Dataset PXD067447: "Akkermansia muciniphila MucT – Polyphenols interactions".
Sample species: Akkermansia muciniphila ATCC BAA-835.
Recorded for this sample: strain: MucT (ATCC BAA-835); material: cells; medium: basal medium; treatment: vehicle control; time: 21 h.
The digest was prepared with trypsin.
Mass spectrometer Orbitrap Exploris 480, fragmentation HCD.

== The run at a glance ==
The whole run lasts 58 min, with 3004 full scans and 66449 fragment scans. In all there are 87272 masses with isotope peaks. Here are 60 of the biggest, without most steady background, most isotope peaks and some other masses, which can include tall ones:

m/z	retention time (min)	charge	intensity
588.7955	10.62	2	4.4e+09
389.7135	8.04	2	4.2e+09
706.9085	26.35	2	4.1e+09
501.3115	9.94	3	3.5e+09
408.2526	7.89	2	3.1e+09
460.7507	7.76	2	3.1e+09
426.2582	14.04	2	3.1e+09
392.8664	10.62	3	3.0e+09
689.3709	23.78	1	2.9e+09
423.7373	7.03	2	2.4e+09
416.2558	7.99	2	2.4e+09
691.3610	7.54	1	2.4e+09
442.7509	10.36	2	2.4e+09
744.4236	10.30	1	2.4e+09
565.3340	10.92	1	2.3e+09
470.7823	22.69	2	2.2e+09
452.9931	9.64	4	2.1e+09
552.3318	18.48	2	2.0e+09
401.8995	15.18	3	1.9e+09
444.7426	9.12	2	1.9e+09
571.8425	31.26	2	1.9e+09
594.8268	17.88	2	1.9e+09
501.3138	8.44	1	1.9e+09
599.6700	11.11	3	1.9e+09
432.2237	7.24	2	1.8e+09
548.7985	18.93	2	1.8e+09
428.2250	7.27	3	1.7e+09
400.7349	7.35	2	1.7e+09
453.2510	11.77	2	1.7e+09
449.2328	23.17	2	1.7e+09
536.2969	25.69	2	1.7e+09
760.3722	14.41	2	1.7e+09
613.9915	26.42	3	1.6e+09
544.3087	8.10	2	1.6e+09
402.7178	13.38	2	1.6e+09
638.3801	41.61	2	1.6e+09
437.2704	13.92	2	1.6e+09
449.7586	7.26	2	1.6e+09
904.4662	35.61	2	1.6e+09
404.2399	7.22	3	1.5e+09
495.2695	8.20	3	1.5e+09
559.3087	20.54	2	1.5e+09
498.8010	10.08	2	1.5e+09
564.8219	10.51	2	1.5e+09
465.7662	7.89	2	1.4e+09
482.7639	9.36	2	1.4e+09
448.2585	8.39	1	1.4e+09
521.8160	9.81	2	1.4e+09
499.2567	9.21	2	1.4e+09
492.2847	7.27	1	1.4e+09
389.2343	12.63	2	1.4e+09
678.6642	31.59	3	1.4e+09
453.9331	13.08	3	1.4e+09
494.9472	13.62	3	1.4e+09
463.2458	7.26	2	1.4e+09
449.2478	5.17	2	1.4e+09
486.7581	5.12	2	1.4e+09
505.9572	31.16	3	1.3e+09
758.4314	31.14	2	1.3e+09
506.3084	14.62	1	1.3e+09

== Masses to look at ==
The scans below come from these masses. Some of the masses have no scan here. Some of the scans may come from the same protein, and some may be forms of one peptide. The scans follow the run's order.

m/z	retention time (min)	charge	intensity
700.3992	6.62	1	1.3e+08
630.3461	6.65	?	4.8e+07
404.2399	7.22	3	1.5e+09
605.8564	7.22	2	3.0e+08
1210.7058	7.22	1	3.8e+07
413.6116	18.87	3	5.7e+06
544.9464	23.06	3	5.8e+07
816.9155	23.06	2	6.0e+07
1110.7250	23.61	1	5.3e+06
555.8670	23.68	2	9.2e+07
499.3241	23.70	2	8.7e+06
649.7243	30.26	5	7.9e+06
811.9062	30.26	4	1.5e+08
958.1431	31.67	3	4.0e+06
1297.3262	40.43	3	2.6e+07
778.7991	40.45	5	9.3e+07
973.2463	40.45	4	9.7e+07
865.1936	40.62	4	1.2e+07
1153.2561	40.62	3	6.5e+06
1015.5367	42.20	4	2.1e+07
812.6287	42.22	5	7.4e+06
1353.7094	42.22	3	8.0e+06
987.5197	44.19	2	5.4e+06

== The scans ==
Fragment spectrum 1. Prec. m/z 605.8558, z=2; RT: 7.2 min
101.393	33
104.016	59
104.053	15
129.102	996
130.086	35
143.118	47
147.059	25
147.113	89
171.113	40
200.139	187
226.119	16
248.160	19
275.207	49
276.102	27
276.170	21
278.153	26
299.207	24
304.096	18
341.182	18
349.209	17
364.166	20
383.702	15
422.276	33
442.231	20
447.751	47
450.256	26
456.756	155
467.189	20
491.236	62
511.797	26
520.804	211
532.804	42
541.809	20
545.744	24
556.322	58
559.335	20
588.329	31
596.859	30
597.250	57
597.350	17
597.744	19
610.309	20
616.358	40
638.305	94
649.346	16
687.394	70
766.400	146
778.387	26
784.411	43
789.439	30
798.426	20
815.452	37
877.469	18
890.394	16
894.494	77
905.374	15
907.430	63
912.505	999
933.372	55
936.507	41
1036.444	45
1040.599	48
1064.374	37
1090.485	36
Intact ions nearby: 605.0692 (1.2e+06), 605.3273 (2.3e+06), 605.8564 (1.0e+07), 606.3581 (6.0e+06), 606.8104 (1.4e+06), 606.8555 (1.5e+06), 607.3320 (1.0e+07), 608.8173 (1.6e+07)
Possible peptides:
  VAKPQAGHFKK [confident, 99%]
From: Large ribosomal subunit protein uL3 (rplC, B2UMU0)
Matched peaks:
- y1-18, 129.102
- y1-17, 130.086
- a2, 143.118
- y1, 147.113
- b2, 171.113
- internal-AK, 200.139
- internal-PQ, 226.119
- y2, 275.207
- internal-FK, 276.170
- b3, 299.207
- y3, 422.276
- y8^2, 456.756
- internal-PQAGH, 491.236
- y9^2, 520.804
- b10^2, 532.804
- y10^2, 556.322
- y4, 559.335
- y5, 616.358
- internal-PQAGHF, 638.305
- y6, 687.394
- b8, 789.439
- y7-17, 798.426
- y7, 815.452
- y8, 912.505
- b9, 936.507
- y9, 1040.599

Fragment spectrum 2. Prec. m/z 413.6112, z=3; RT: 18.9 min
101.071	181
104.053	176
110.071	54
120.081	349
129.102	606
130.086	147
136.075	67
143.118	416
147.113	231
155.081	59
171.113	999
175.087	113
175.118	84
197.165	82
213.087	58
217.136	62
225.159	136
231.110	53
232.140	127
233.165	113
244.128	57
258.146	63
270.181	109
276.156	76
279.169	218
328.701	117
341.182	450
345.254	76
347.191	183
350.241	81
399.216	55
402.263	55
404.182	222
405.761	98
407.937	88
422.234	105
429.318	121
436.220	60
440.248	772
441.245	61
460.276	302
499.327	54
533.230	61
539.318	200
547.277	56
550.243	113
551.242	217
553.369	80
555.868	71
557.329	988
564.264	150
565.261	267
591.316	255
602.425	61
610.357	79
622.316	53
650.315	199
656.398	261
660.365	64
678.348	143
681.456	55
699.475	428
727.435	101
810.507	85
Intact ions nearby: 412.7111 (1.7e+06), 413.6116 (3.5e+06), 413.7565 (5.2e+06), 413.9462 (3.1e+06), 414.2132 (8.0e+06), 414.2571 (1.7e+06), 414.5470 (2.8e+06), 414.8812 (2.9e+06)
Possible peptides: unknown
A peptide near this m/z would explain some peaks: KSDYGVMLAEK, charge 3, m/z 414.21; its peaks: y1 147.113, y2 276.156, y3 347.191, y4 460.276, b5 551.242, y5 591.316, b6 650.315

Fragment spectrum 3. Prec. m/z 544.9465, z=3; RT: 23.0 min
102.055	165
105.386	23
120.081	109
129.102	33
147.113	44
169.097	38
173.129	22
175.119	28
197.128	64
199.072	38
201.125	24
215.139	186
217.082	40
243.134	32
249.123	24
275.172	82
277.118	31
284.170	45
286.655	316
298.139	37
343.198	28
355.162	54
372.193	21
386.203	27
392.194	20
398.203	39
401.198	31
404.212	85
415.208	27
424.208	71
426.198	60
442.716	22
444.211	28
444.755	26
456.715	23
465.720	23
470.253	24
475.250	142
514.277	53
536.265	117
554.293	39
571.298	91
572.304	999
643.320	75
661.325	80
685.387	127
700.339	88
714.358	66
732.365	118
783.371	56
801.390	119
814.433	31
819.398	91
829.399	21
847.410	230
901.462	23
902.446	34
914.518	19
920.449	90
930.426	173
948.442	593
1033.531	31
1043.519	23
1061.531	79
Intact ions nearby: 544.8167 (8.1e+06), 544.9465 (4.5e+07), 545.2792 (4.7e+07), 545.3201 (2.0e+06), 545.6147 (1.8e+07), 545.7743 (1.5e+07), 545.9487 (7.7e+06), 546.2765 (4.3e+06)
Possible peptides:
  EFRVEASELPAEGAK [confident, 99%]
From: Large ribosomal subunit protein uL3 (rplC, B2UMU0)
Matched peaks:
- a1, 102.055
- imm(F), 120.081
- y1-18, 129.102
- y1, 147.113
- internal-PA, 169.097
- internal-SE-18, 199.072
- y2-17, 201.125
- internal-SE, 217.082
- a2, 249.123
- y3, 275.172
- b2, 277.118
- y6^2, 286.655
- internal-PAE, 298.139
- y7^2, 343.198
- internal-PAEG, 355.162
- y4-18, 386.203
- b7-18^2, 401.198
- y4, 404.212
- b3-18, 415.208
- internal-PAEGA, 426.198
- b8-18^2, 465.720
- y5, 475.250
- b4-18, 514.277
- y6-18, 554.293
- y6, 572.304
- b5-18, 643.320
- b5, 661.325
- y7, 685.387
- b6-18, 714.358
- b6, 732.365
- b7-18, 801.390
- y8, 814.433
- b7, 819.398
- y9, 901.462
- a8, 920.449
- b8-18, 930.426
- b8, 948.442
- a9, 1033.531
- b9-18, 1043.519
- b9, 1061.531
Further peaks fit a co-eluting peptide: EIFETWHK, charge 2, m/z 545.27; its peaks: b2 243.134, y2 284.170, y3 470.253, y4 571.298, y5 700.339, y6 847.410

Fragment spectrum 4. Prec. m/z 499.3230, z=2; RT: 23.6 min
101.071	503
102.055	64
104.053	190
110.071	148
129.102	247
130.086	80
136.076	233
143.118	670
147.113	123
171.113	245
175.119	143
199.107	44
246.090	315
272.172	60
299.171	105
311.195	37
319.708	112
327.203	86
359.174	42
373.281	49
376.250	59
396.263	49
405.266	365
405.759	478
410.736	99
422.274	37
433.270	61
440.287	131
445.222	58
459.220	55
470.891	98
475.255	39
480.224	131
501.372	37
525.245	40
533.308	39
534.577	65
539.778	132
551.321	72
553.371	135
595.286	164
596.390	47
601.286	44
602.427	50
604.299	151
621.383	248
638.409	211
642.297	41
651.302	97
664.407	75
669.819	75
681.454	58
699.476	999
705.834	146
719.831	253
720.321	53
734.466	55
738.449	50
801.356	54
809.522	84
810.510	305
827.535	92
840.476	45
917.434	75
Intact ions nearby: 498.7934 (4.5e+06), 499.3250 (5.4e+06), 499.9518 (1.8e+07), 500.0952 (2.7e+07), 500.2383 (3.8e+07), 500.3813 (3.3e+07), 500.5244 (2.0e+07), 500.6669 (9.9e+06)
Possible peptides:
  GIQPTKLLK [confident, 99%]
From: Large ribosomal subunit protein uL3 (rplC, B2UMU0)
Matched peaks:
- imm(Q), 101.071
- y1-18, 129.102
- y1-17, 130.086
- a2, 143.118
- y1, 147.113
- b2, 171.113
- internal-PT, 199.107
- b3, 299.171
- internal-PTK, 327.203
- y3, 373.281
- y7-18^2, 405.266
- y7-17^2, 405.759
- internal-PTKL, 440.287
- y4, 501.372
- internal-PTKLL, 553.371
- y5, 602.427
- y6, 699.476
- b7, 738.449
- y7-18, 809.522
- y7-17, 810.510
- y7, 827.535

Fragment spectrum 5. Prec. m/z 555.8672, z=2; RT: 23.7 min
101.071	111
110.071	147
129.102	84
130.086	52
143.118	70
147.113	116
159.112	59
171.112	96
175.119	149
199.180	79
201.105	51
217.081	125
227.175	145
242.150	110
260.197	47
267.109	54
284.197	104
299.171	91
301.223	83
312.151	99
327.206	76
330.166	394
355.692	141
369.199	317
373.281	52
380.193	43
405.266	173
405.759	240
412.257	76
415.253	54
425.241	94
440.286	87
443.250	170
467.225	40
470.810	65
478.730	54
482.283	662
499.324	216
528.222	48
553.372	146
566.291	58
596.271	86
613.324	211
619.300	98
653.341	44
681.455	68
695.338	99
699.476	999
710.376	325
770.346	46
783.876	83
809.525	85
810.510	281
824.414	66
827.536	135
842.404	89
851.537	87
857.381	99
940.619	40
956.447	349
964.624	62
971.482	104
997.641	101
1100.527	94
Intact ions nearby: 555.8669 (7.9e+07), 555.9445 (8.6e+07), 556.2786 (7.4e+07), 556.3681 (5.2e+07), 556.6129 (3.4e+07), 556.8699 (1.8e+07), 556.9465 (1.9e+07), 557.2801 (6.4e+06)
Against scan 4, this peptide measures about 113.09 Da heavier. The two peak together, so the shorter may have broken off the longer in the ion source. Shared peaks include that scan's y1, y3, y6 and y7. Shifted by that mass: scan 4's b2 to 284.197 (b3 here), b3 to 412.257 (b4 here), b7 to 851.537 (b8 here).
Possible peptides:
  LGIQPTKLLK [confident, 99%]
From: Large ribosomal subunit protein uL3 (rplC, B2UMU0)
Matched peaks:
- imm(Q), 101.071
- y1-18, 129.102
- y1-17, 130.086
- a2, 143.118
- y1, 147.113
- b2, 171.112
- y2, 260.197
- b3, 284.197
- internal-GIQ, 299.171
- y3, 373.281
- y7-18^2, 405.266
- y7-17^2, 405.759
- b4, 412.257
- internal-PTKL, 440.286
- y8^2, 470.810
- y9^2, 499.324
- internal-PTKLL, 553.372
- y6, 699.476
- y7-18, 809.525
- y7-17, 810.510
- y7, 827.536
- b8, 851.537
- y8, 940.619
- b9, 964.624
- y9, 997.641
Further peaks fit a co-eluting peptide: VSELHEFNPMLGHR, charge 3, m/z 555.94; its peaks: y1 175.119, y3 369.199, y4 482.283, b5 566.291, y5 613.324, b6 695.338, y6 710.376, y7 824.414, b7 842.404, b8 956.447, y8 971.482, y9 1100.527

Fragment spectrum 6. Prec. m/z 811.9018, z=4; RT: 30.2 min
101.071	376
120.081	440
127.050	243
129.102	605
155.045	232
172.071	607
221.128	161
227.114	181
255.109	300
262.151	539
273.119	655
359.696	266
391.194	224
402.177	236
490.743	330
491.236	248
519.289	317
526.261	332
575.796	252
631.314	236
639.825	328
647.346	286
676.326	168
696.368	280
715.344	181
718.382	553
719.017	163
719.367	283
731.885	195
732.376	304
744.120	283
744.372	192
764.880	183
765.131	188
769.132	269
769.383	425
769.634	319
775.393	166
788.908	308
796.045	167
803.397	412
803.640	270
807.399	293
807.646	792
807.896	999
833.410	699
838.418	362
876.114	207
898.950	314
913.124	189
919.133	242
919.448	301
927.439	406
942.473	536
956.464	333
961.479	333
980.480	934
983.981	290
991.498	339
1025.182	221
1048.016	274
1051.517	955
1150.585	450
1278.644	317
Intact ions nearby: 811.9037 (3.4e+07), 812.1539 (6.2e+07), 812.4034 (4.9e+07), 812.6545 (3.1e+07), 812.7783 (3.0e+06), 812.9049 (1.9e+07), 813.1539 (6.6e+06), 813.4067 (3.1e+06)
Possible peptides:
  GNTFAQIKTEDKDGYNAIQVAFDAQKESR [confident, 99%]
From: Large ribosomal subunit protein uL3 (rplC, B2UMU0)
Matched peaks:
- imm(Q), 101.071
- imm(F), 120.081
- b2-17, 155.045
- b2, 172.071
- b3-18, 255.109
- y2, 262.151
- b3, 273.119
- y6^2, 359.696
- y3, 391.194
- b4-18, 402.177
- y8^2, 490.743
- y4, 519.289
- y9^2, 526.261
- y10^2, 575.796
- y11-17^2, 631.314
- y11^2, 639.825
- y5, 647.346
- y12^2, 696.368
- b7-17, 715.344
- y6, 718.382
- y19^3, 719.017
- y13^2, 731.885
- y27^4, 769.132
- y27^4 13C, 769.383
- y27^4 13C2, 769.634
- y14^2, 788.908
- parent-18^4, 807.399
- parent-17^4, 807.646
- parent-17^4 13C, 807.896
- y7, 833.410
- y22^3, 838.418
- y23^3, 876.114
- y16^2, 898.950
- b17^2, 927.439
- y25^3, 942.473
- y17^2, 956.464
- y8, 980.480
- b18^2, 983.981
- y26^3, 991.498
- y27^3, 1025.182
- b19^2, 1048.016
- y9, 1051.517
- y10, 1150.585
- y11, 1278.644

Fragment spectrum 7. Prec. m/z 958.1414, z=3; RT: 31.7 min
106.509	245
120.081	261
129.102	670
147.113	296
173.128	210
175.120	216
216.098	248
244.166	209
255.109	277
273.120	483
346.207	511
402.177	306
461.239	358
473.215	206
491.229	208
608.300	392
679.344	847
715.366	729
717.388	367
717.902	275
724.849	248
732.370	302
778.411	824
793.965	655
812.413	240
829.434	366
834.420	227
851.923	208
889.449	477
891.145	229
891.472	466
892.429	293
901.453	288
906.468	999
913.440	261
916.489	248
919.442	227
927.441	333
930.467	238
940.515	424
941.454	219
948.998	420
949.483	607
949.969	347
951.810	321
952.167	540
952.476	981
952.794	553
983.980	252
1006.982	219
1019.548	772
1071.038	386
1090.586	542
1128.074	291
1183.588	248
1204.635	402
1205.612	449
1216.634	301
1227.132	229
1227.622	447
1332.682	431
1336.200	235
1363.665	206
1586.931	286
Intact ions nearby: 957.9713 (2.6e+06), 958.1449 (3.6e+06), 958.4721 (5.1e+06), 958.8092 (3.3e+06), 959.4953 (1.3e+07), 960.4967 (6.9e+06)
Compared with scan 6, the neutral mass is about 372.18 Da lighter. The peaks in common include that scan's b3, b17^2 and b18^2. Shifted by that mass: that scan's y4 to 147.113 (y1 here), y6 to 346.207 (y3 here), y7 to 461.239 (y4 here), y8 to 608.300 (y5 here), y9 to 679.344 (y6 here).
Possible peptides:
  GNTFAQIKTEDKDGYNAIQVAFDAQK [confident, 99%]
From: Large ribosomal subunit protein uL3 (rplC, B2UMU0)
Matched peaks:
- imm(F), 120.081
- y1-18, 129.102
- y1, 147.113
- internal-NT, 216.098
- b3-18, 255.109
- b3, 273.120
- y3, 346.207
- b4-18, 402.177
- y4, 461.239
- b5-18, 473.215
- b5, 491.229
- y5, 608.300
- y6, 679.344
- b13^2, 724.849
- b7, 732.370
- y7, 778.411
- y15^2, 834.420
- y8-17, 889.449
- y8, 906.468
- b17^2, 927.441
- parent-17^3, 952.476
- b18^2, 983.980
- y18^2, 1006.982
- y9, 1019.548
- y19^2, 1071.038
- y10, 1090.586
- y11, 1204.635
- y22^2, 1227.132
- b25^2, 1363.665

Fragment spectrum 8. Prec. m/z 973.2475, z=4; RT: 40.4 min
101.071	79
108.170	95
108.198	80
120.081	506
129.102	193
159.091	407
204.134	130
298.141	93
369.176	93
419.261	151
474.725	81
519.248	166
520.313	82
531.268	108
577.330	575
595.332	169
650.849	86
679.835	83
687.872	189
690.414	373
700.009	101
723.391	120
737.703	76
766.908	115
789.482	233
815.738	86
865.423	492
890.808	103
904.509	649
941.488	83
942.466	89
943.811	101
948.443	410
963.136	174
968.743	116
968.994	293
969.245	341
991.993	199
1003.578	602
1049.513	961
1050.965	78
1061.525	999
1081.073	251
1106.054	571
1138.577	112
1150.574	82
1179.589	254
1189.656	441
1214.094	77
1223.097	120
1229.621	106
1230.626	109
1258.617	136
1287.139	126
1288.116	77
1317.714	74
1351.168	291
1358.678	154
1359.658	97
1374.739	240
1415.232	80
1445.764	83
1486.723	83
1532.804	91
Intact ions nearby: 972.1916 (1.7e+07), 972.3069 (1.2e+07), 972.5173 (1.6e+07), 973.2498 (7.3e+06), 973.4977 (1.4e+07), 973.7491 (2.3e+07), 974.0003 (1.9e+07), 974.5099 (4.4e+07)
Against scan 3, this peptide measures about 2257.14 Da heavier. Shared peaks include scan 3's b8 and b9. Moved by the same mass, divided by the ion's charge: that scan's y6^2 to 1415.232 (y28^2 here).
Possible peptides:
  EFRVEASELPAEGAKDPGVDLFSAGQWVDVIGTSKGK [confident, 99%]
From: Large ribosomal subunit protein uL3 (rplC, B2UMU0)
Matched peaks:
- imm(Q), 101.071
- imm(F), 120.081
- y1-18, 129.102
- imm(W), 159.091
- y2, 204.134
- internal-PAE, 298.141
- internal-DPGV, 369.176
- y4, 419.261
- b8^2, 474.725
- y5, 520.313
- b9^2, 531.268
- y6, 577.330
- y11^2, 595.332
- y12-17^2, 650.849
- b12^2, 679.835
- y13^2, 687.872
- y7, 690.414
- b20^3, 700.009
- y14^2, 723.391
- b21^3, 737.703
- y15^2, 766.908
- y8, 789.482
- b23^3, 815.738
- b16^2, 865.423
- y9, 904.509
- b18^2, 942.466
- y28^3, 943.811
- b8, 948.443
- b27^3, 963.136
- parent-18^4, 968.743
- parent-17^4, 968.994
- parent-17^4 13C, 969.245
- b19^2, 991.993
- y10, 1003.578
- b20^2, 1049.513
- b9, 1061.525
- y21^2, 1081.073
- b21^2, 1106.054
- y22^2, 1138.577
- b22^2, 1179.589
- y11, 1189.656
- b23-18^2, 1214.094
- b23^2, 1223.097
- b11, 1229.621
- b11 13C, 1230.626
- b24^2, 1258.617
- b25^2, 1287.139
- y12, 1317.714
- b26^2, 1351.168
- y13, 1374.739
- y28^2, 1415.232
- y14, 1445.764
- b14, 1486.723
- y15, 1532.804

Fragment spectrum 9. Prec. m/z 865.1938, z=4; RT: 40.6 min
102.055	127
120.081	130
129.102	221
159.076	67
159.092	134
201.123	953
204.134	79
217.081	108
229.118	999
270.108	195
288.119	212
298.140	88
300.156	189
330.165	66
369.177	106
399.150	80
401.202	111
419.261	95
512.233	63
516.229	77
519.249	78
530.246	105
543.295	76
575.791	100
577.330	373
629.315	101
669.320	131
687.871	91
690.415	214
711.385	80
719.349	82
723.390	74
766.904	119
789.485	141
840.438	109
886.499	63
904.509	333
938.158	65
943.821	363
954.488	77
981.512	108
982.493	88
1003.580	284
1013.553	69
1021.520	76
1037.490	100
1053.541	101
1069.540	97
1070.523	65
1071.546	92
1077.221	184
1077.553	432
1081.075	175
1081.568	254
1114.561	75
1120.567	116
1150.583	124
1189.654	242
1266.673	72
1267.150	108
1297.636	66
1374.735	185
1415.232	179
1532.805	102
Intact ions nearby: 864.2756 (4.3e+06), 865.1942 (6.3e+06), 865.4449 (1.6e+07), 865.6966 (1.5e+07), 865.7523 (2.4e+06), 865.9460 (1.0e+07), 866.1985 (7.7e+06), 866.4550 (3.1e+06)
Relative to scan 8, the neutral mass is about 432.21 Da lighter. Shared peaks include scan 8's y13, y13^2, y14^2, y15, y15^2, y21^2, y28^2 and y28^3. Moved by the same mass: that scan's b8 to 516.229 (b5 here), b9 to 629.315 (b6 here).
Possible peptides:
  VEASELPAEGAKDPGVDLFSAGQWVDVIGTSKGK [confident, 99%]
From: Large ribosomal subunit protein uL3 (rplC, B2UMU0)
Matched peaks:
- imm(E), 102.055
- imm(F), 120.081
- y1-18, 129.102
- internal-AS, 159.076
- imm(W), 159.092
- a2, 201.123
- y2, 204.134
- internal-SE, 217.081
- b2, 229.118
- internal-DPG, 270.108
- internal-EAS, 288.119
- internal-PAE, 298.140
- b3, 300.156
- internal-SEL, 330.165
- b4-18, 369.177
- internal-ASEL, 401.202
- y4, 419.261
- b5, 516.229
- y6, 577.330
- b6, 629.315
- y13^2, 687.871
- y7, 690.415
- y14^2, 723.390
- y15^2, 766.904
- y8, 789.485
- y16^2, 840.438
- y9-18, 886.499
- y9, 904.509
- y28^3, 943.821
- y18^2, 954.488
- y29^3, 981.512
- y10, 1003.580
- y31^3, 1053.541
- y32^3, 1077.221
- y32^3 13C, 1077.553
- y21^2, 1081.075
- y21^2 13C, 1081.568
- y11, 1189.654
- y25^2, 1266.673
- b13, 1297.636
- y13, 1374.735
- y28^2, 1415.232
- y15, 1532.805

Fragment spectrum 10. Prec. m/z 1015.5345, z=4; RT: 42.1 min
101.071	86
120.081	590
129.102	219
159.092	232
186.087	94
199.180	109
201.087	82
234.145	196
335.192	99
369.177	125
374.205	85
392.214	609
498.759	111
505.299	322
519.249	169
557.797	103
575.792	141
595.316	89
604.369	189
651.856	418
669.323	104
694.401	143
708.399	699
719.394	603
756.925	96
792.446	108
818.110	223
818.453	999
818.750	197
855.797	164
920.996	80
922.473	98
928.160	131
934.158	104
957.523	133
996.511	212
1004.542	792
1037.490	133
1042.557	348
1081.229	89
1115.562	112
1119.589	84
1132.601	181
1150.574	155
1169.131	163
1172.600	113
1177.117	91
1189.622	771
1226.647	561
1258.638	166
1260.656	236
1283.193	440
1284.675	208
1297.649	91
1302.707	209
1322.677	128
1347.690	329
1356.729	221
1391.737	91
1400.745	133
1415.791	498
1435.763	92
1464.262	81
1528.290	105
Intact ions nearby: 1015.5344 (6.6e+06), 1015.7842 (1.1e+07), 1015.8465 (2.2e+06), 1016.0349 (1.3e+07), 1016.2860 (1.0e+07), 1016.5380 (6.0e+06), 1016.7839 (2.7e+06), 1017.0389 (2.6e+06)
Possible peptides:
  LLKEFRVEASELPAEGAKDPGVDLFSAGQWVDVIGTSK [confident, 99%]
From: Large ribosomal subunit protein uL3 (rplC, B2UMU0)
Matched peaks:
- imm(Q), 101.071
- imm(F), 120.081
- y1-18, 129.102
- y3-18^2, 159.092
- internal-GQ, 186.087
- a2, 199.180
- internal-EA, 201.087
- y2, 234.145
- y3, 335.192
- internal-DPGV, 369.177
- y4-18, 374.205
- y4, 392.214
- y5, 505.299
- y10-18^2, 557.797
- y11^2, 595.316
- y6, 604.369
- b11^2, 651.856
- b12^2, 708.399
- y7, 719.394
- b13^2, 756.925
- b14^2, 792.446
- b24^3, 855.797
- b17^2, 920.996
- y9, 1004.542
- b19^2, 1042.557
- b30^3, 1081.229
- y10-17, 1115.562
- b21^2, 1119.589
- y10, 1132.601
- b22^2, 1169.131
- y11-17, 1172.600
- y11, 1189.622
- b23^2, 1226.647
- y12, 1260.656
- b24^2, 1283.193
- b11, 1302.707
- y26^2, 1322.677
- y13, 1347.690
- b25^2, 1356.729
- b12, 1415.791
- b27^2, 1435.763
- b28^2, 1464.262
- b29^2, 1528.290

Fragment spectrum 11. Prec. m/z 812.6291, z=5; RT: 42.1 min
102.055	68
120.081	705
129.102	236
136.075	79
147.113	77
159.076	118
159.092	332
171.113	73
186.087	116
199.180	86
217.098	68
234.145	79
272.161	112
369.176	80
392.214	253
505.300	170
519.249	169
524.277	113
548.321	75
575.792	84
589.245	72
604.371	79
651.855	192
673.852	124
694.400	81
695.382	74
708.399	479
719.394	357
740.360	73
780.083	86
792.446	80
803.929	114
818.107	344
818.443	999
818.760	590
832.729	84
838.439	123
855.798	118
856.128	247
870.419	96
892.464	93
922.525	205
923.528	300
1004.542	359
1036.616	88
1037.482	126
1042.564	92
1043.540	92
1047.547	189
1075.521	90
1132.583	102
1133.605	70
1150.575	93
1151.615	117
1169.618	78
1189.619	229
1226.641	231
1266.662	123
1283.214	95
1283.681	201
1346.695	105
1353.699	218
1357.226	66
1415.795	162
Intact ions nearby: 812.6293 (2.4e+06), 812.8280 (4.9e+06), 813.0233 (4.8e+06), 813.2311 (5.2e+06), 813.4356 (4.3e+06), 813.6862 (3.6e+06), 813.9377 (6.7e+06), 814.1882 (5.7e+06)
Same neutral mass as scan 10, in a different charge state and at about the same time. The peaks in common include scan 10's y2, y4, y5, y6, y7, y9, y10 and y11.
Possible peptides:
  LLKEFRVEASELPAEGAKDPGVDLFSAGQWVDVIGTSK [fairly confident, 90%]
From: Large ribosomal subunit protein uL3 (rplC, B2UMU0)
Matched peaks:
- imm(E), 102.055
- imm(F), 120.081
- y1-18, 129.102
- y1, 147.113
- internal-AS, 159.076
- y3-18^2, 159.092
- internal-IG, 171.113
- internal-GQ, 186.087
- a2, 199.180
- y2, 234.145
- internal-IGT, 272.161
- internal-DPGV, 369.176
- y4, 392.214
- y5, 505.300
- y6, 604.371
- b11^2, 651.855
- b19^3, 695.382
- b12^2, 708.399
- y7, 719.394
- b14^2, 792.446
- b23^3, 818.107
- b24^3, 855.798
- b24^3 13C, 856.128
- y9, 1004.542
- b19^2, 1042.564
- y10, 1132.583
- y11, 1189.619
- b23^2, 1226.641
- b12, 1415.795

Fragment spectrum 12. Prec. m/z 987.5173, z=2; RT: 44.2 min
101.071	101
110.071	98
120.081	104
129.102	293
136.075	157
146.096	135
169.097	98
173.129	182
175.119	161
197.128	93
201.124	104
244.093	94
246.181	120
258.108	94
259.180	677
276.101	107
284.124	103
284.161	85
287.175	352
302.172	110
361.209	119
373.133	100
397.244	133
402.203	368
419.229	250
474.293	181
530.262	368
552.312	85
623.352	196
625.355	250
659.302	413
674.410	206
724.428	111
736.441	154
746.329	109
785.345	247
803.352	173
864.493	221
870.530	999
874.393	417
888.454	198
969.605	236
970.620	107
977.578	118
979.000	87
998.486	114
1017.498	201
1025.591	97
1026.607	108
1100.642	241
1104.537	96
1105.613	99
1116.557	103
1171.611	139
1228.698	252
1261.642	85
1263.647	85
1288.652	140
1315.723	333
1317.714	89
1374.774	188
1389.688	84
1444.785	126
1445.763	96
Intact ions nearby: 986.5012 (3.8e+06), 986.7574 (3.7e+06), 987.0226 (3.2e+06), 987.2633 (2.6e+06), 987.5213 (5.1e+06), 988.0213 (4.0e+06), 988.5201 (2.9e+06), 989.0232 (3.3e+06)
Possible peptides:
  (+26)-LFDQESGAMVPVTVIDVK [fairly confident, 90%]
From: Large ribosomal subunit protein uL3 (rplC, B2UMU0)
Matched peaks:
- imm(Q), 101.071
- imm(F), 120.081
- y1-18, 129.102
- internal-VT-28, 173.129
- internal-VP, 197.128
- internal-VT, 201.124
- internal-DQ, 244.093
- y2, 246.181
- internal-QE, 258.108
- a2, 259.180
- b2, 287.175
- y3, 361.209
- internal-DQE, 373.133
- internal-VPVT, 397.244
- b3, 402.203
- y4, 474.293
- b4, 530.262
- internal-PVTVID, 625.355
- b5, 659.302
- y6, 674.410
- b6, 746.329
- b7-18, 785.345
- b7, 803.352
- y8, 870.530
- b8, 874.393
- y9, 969.605
- parent-17^2, 979.000
- y10, 1100.642
- y12, 1228.698
- y13, 1315.723
- y14, 1444.785

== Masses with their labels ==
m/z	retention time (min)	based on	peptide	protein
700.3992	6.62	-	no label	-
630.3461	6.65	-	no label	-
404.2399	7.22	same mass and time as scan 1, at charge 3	VAKPQAGHFKK	rplC
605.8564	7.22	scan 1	VAKPQAGHFKK	rplC
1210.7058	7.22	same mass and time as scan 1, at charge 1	VAKPQAGHFKK	rplC
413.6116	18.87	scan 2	no label	-
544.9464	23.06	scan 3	EFRVEASELPAEGAK	rplC
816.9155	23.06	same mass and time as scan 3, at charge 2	EFRVEASELPAEGAK	rplC
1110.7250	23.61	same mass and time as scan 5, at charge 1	LGIQPTKLLK	rplC
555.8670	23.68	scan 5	LGIQPTKLLK	rplC
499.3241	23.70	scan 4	GIQPTKLLK	rplC
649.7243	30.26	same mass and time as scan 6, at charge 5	GNTFAQIKTEDKDGYNAIQVAFDAQKESR	rplC
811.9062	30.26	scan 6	GNTFAQIKTEDKDGYNAIQVAFDAQKESR	rplC
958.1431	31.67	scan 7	GNTFAQIKTEDKDGYNAIQVAFDAQK	rplC
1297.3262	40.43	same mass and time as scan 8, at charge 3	EFRVEASELPAEGAKDPGVDLFSAGQWVDVIGTSKGK	rplC
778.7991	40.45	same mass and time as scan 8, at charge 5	EFRVEASELPAEGAKDPGVDLFSAGQWVDVIGTSKGK	rplC
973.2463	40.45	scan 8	EFRVEASELPAEGAKDPGVDLFSAGQWVDVIGTSKGK	rplC
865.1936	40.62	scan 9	VEASELPAEGAKDPGVDLFSAGQWVDVIGTSKGK	rplC
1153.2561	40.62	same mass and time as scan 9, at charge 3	VEASELPAEGAKDPGVDLFSAGQWVDVIGTSKGK	rplC
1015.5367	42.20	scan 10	LLKEFRVEASELPAEGAKDPGVDLFSAGQWVDVIGTSK	rplC
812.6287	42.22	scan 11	LLKEFRVEASELPAEGAKDPGVDLFSAGQWVDVIGTSK	rplC
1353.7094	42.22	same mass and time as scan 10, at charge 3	LLKEFRVEASELPAEGAKDPGVDLFSAGQWVDVIGTSK	rplC
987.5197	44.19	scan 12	(+26)-LFDQESGAMVPVTVIDVK	rplC

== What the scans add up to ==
- Scans 1, 3, 4, 5, 6, 7, 8, 9, 10, 11 and 12: 10 peptides of Large ribosomal subunit protein uL3 (rplC, B2UMU0). These scans cover residues 15-119 of its 211 residues.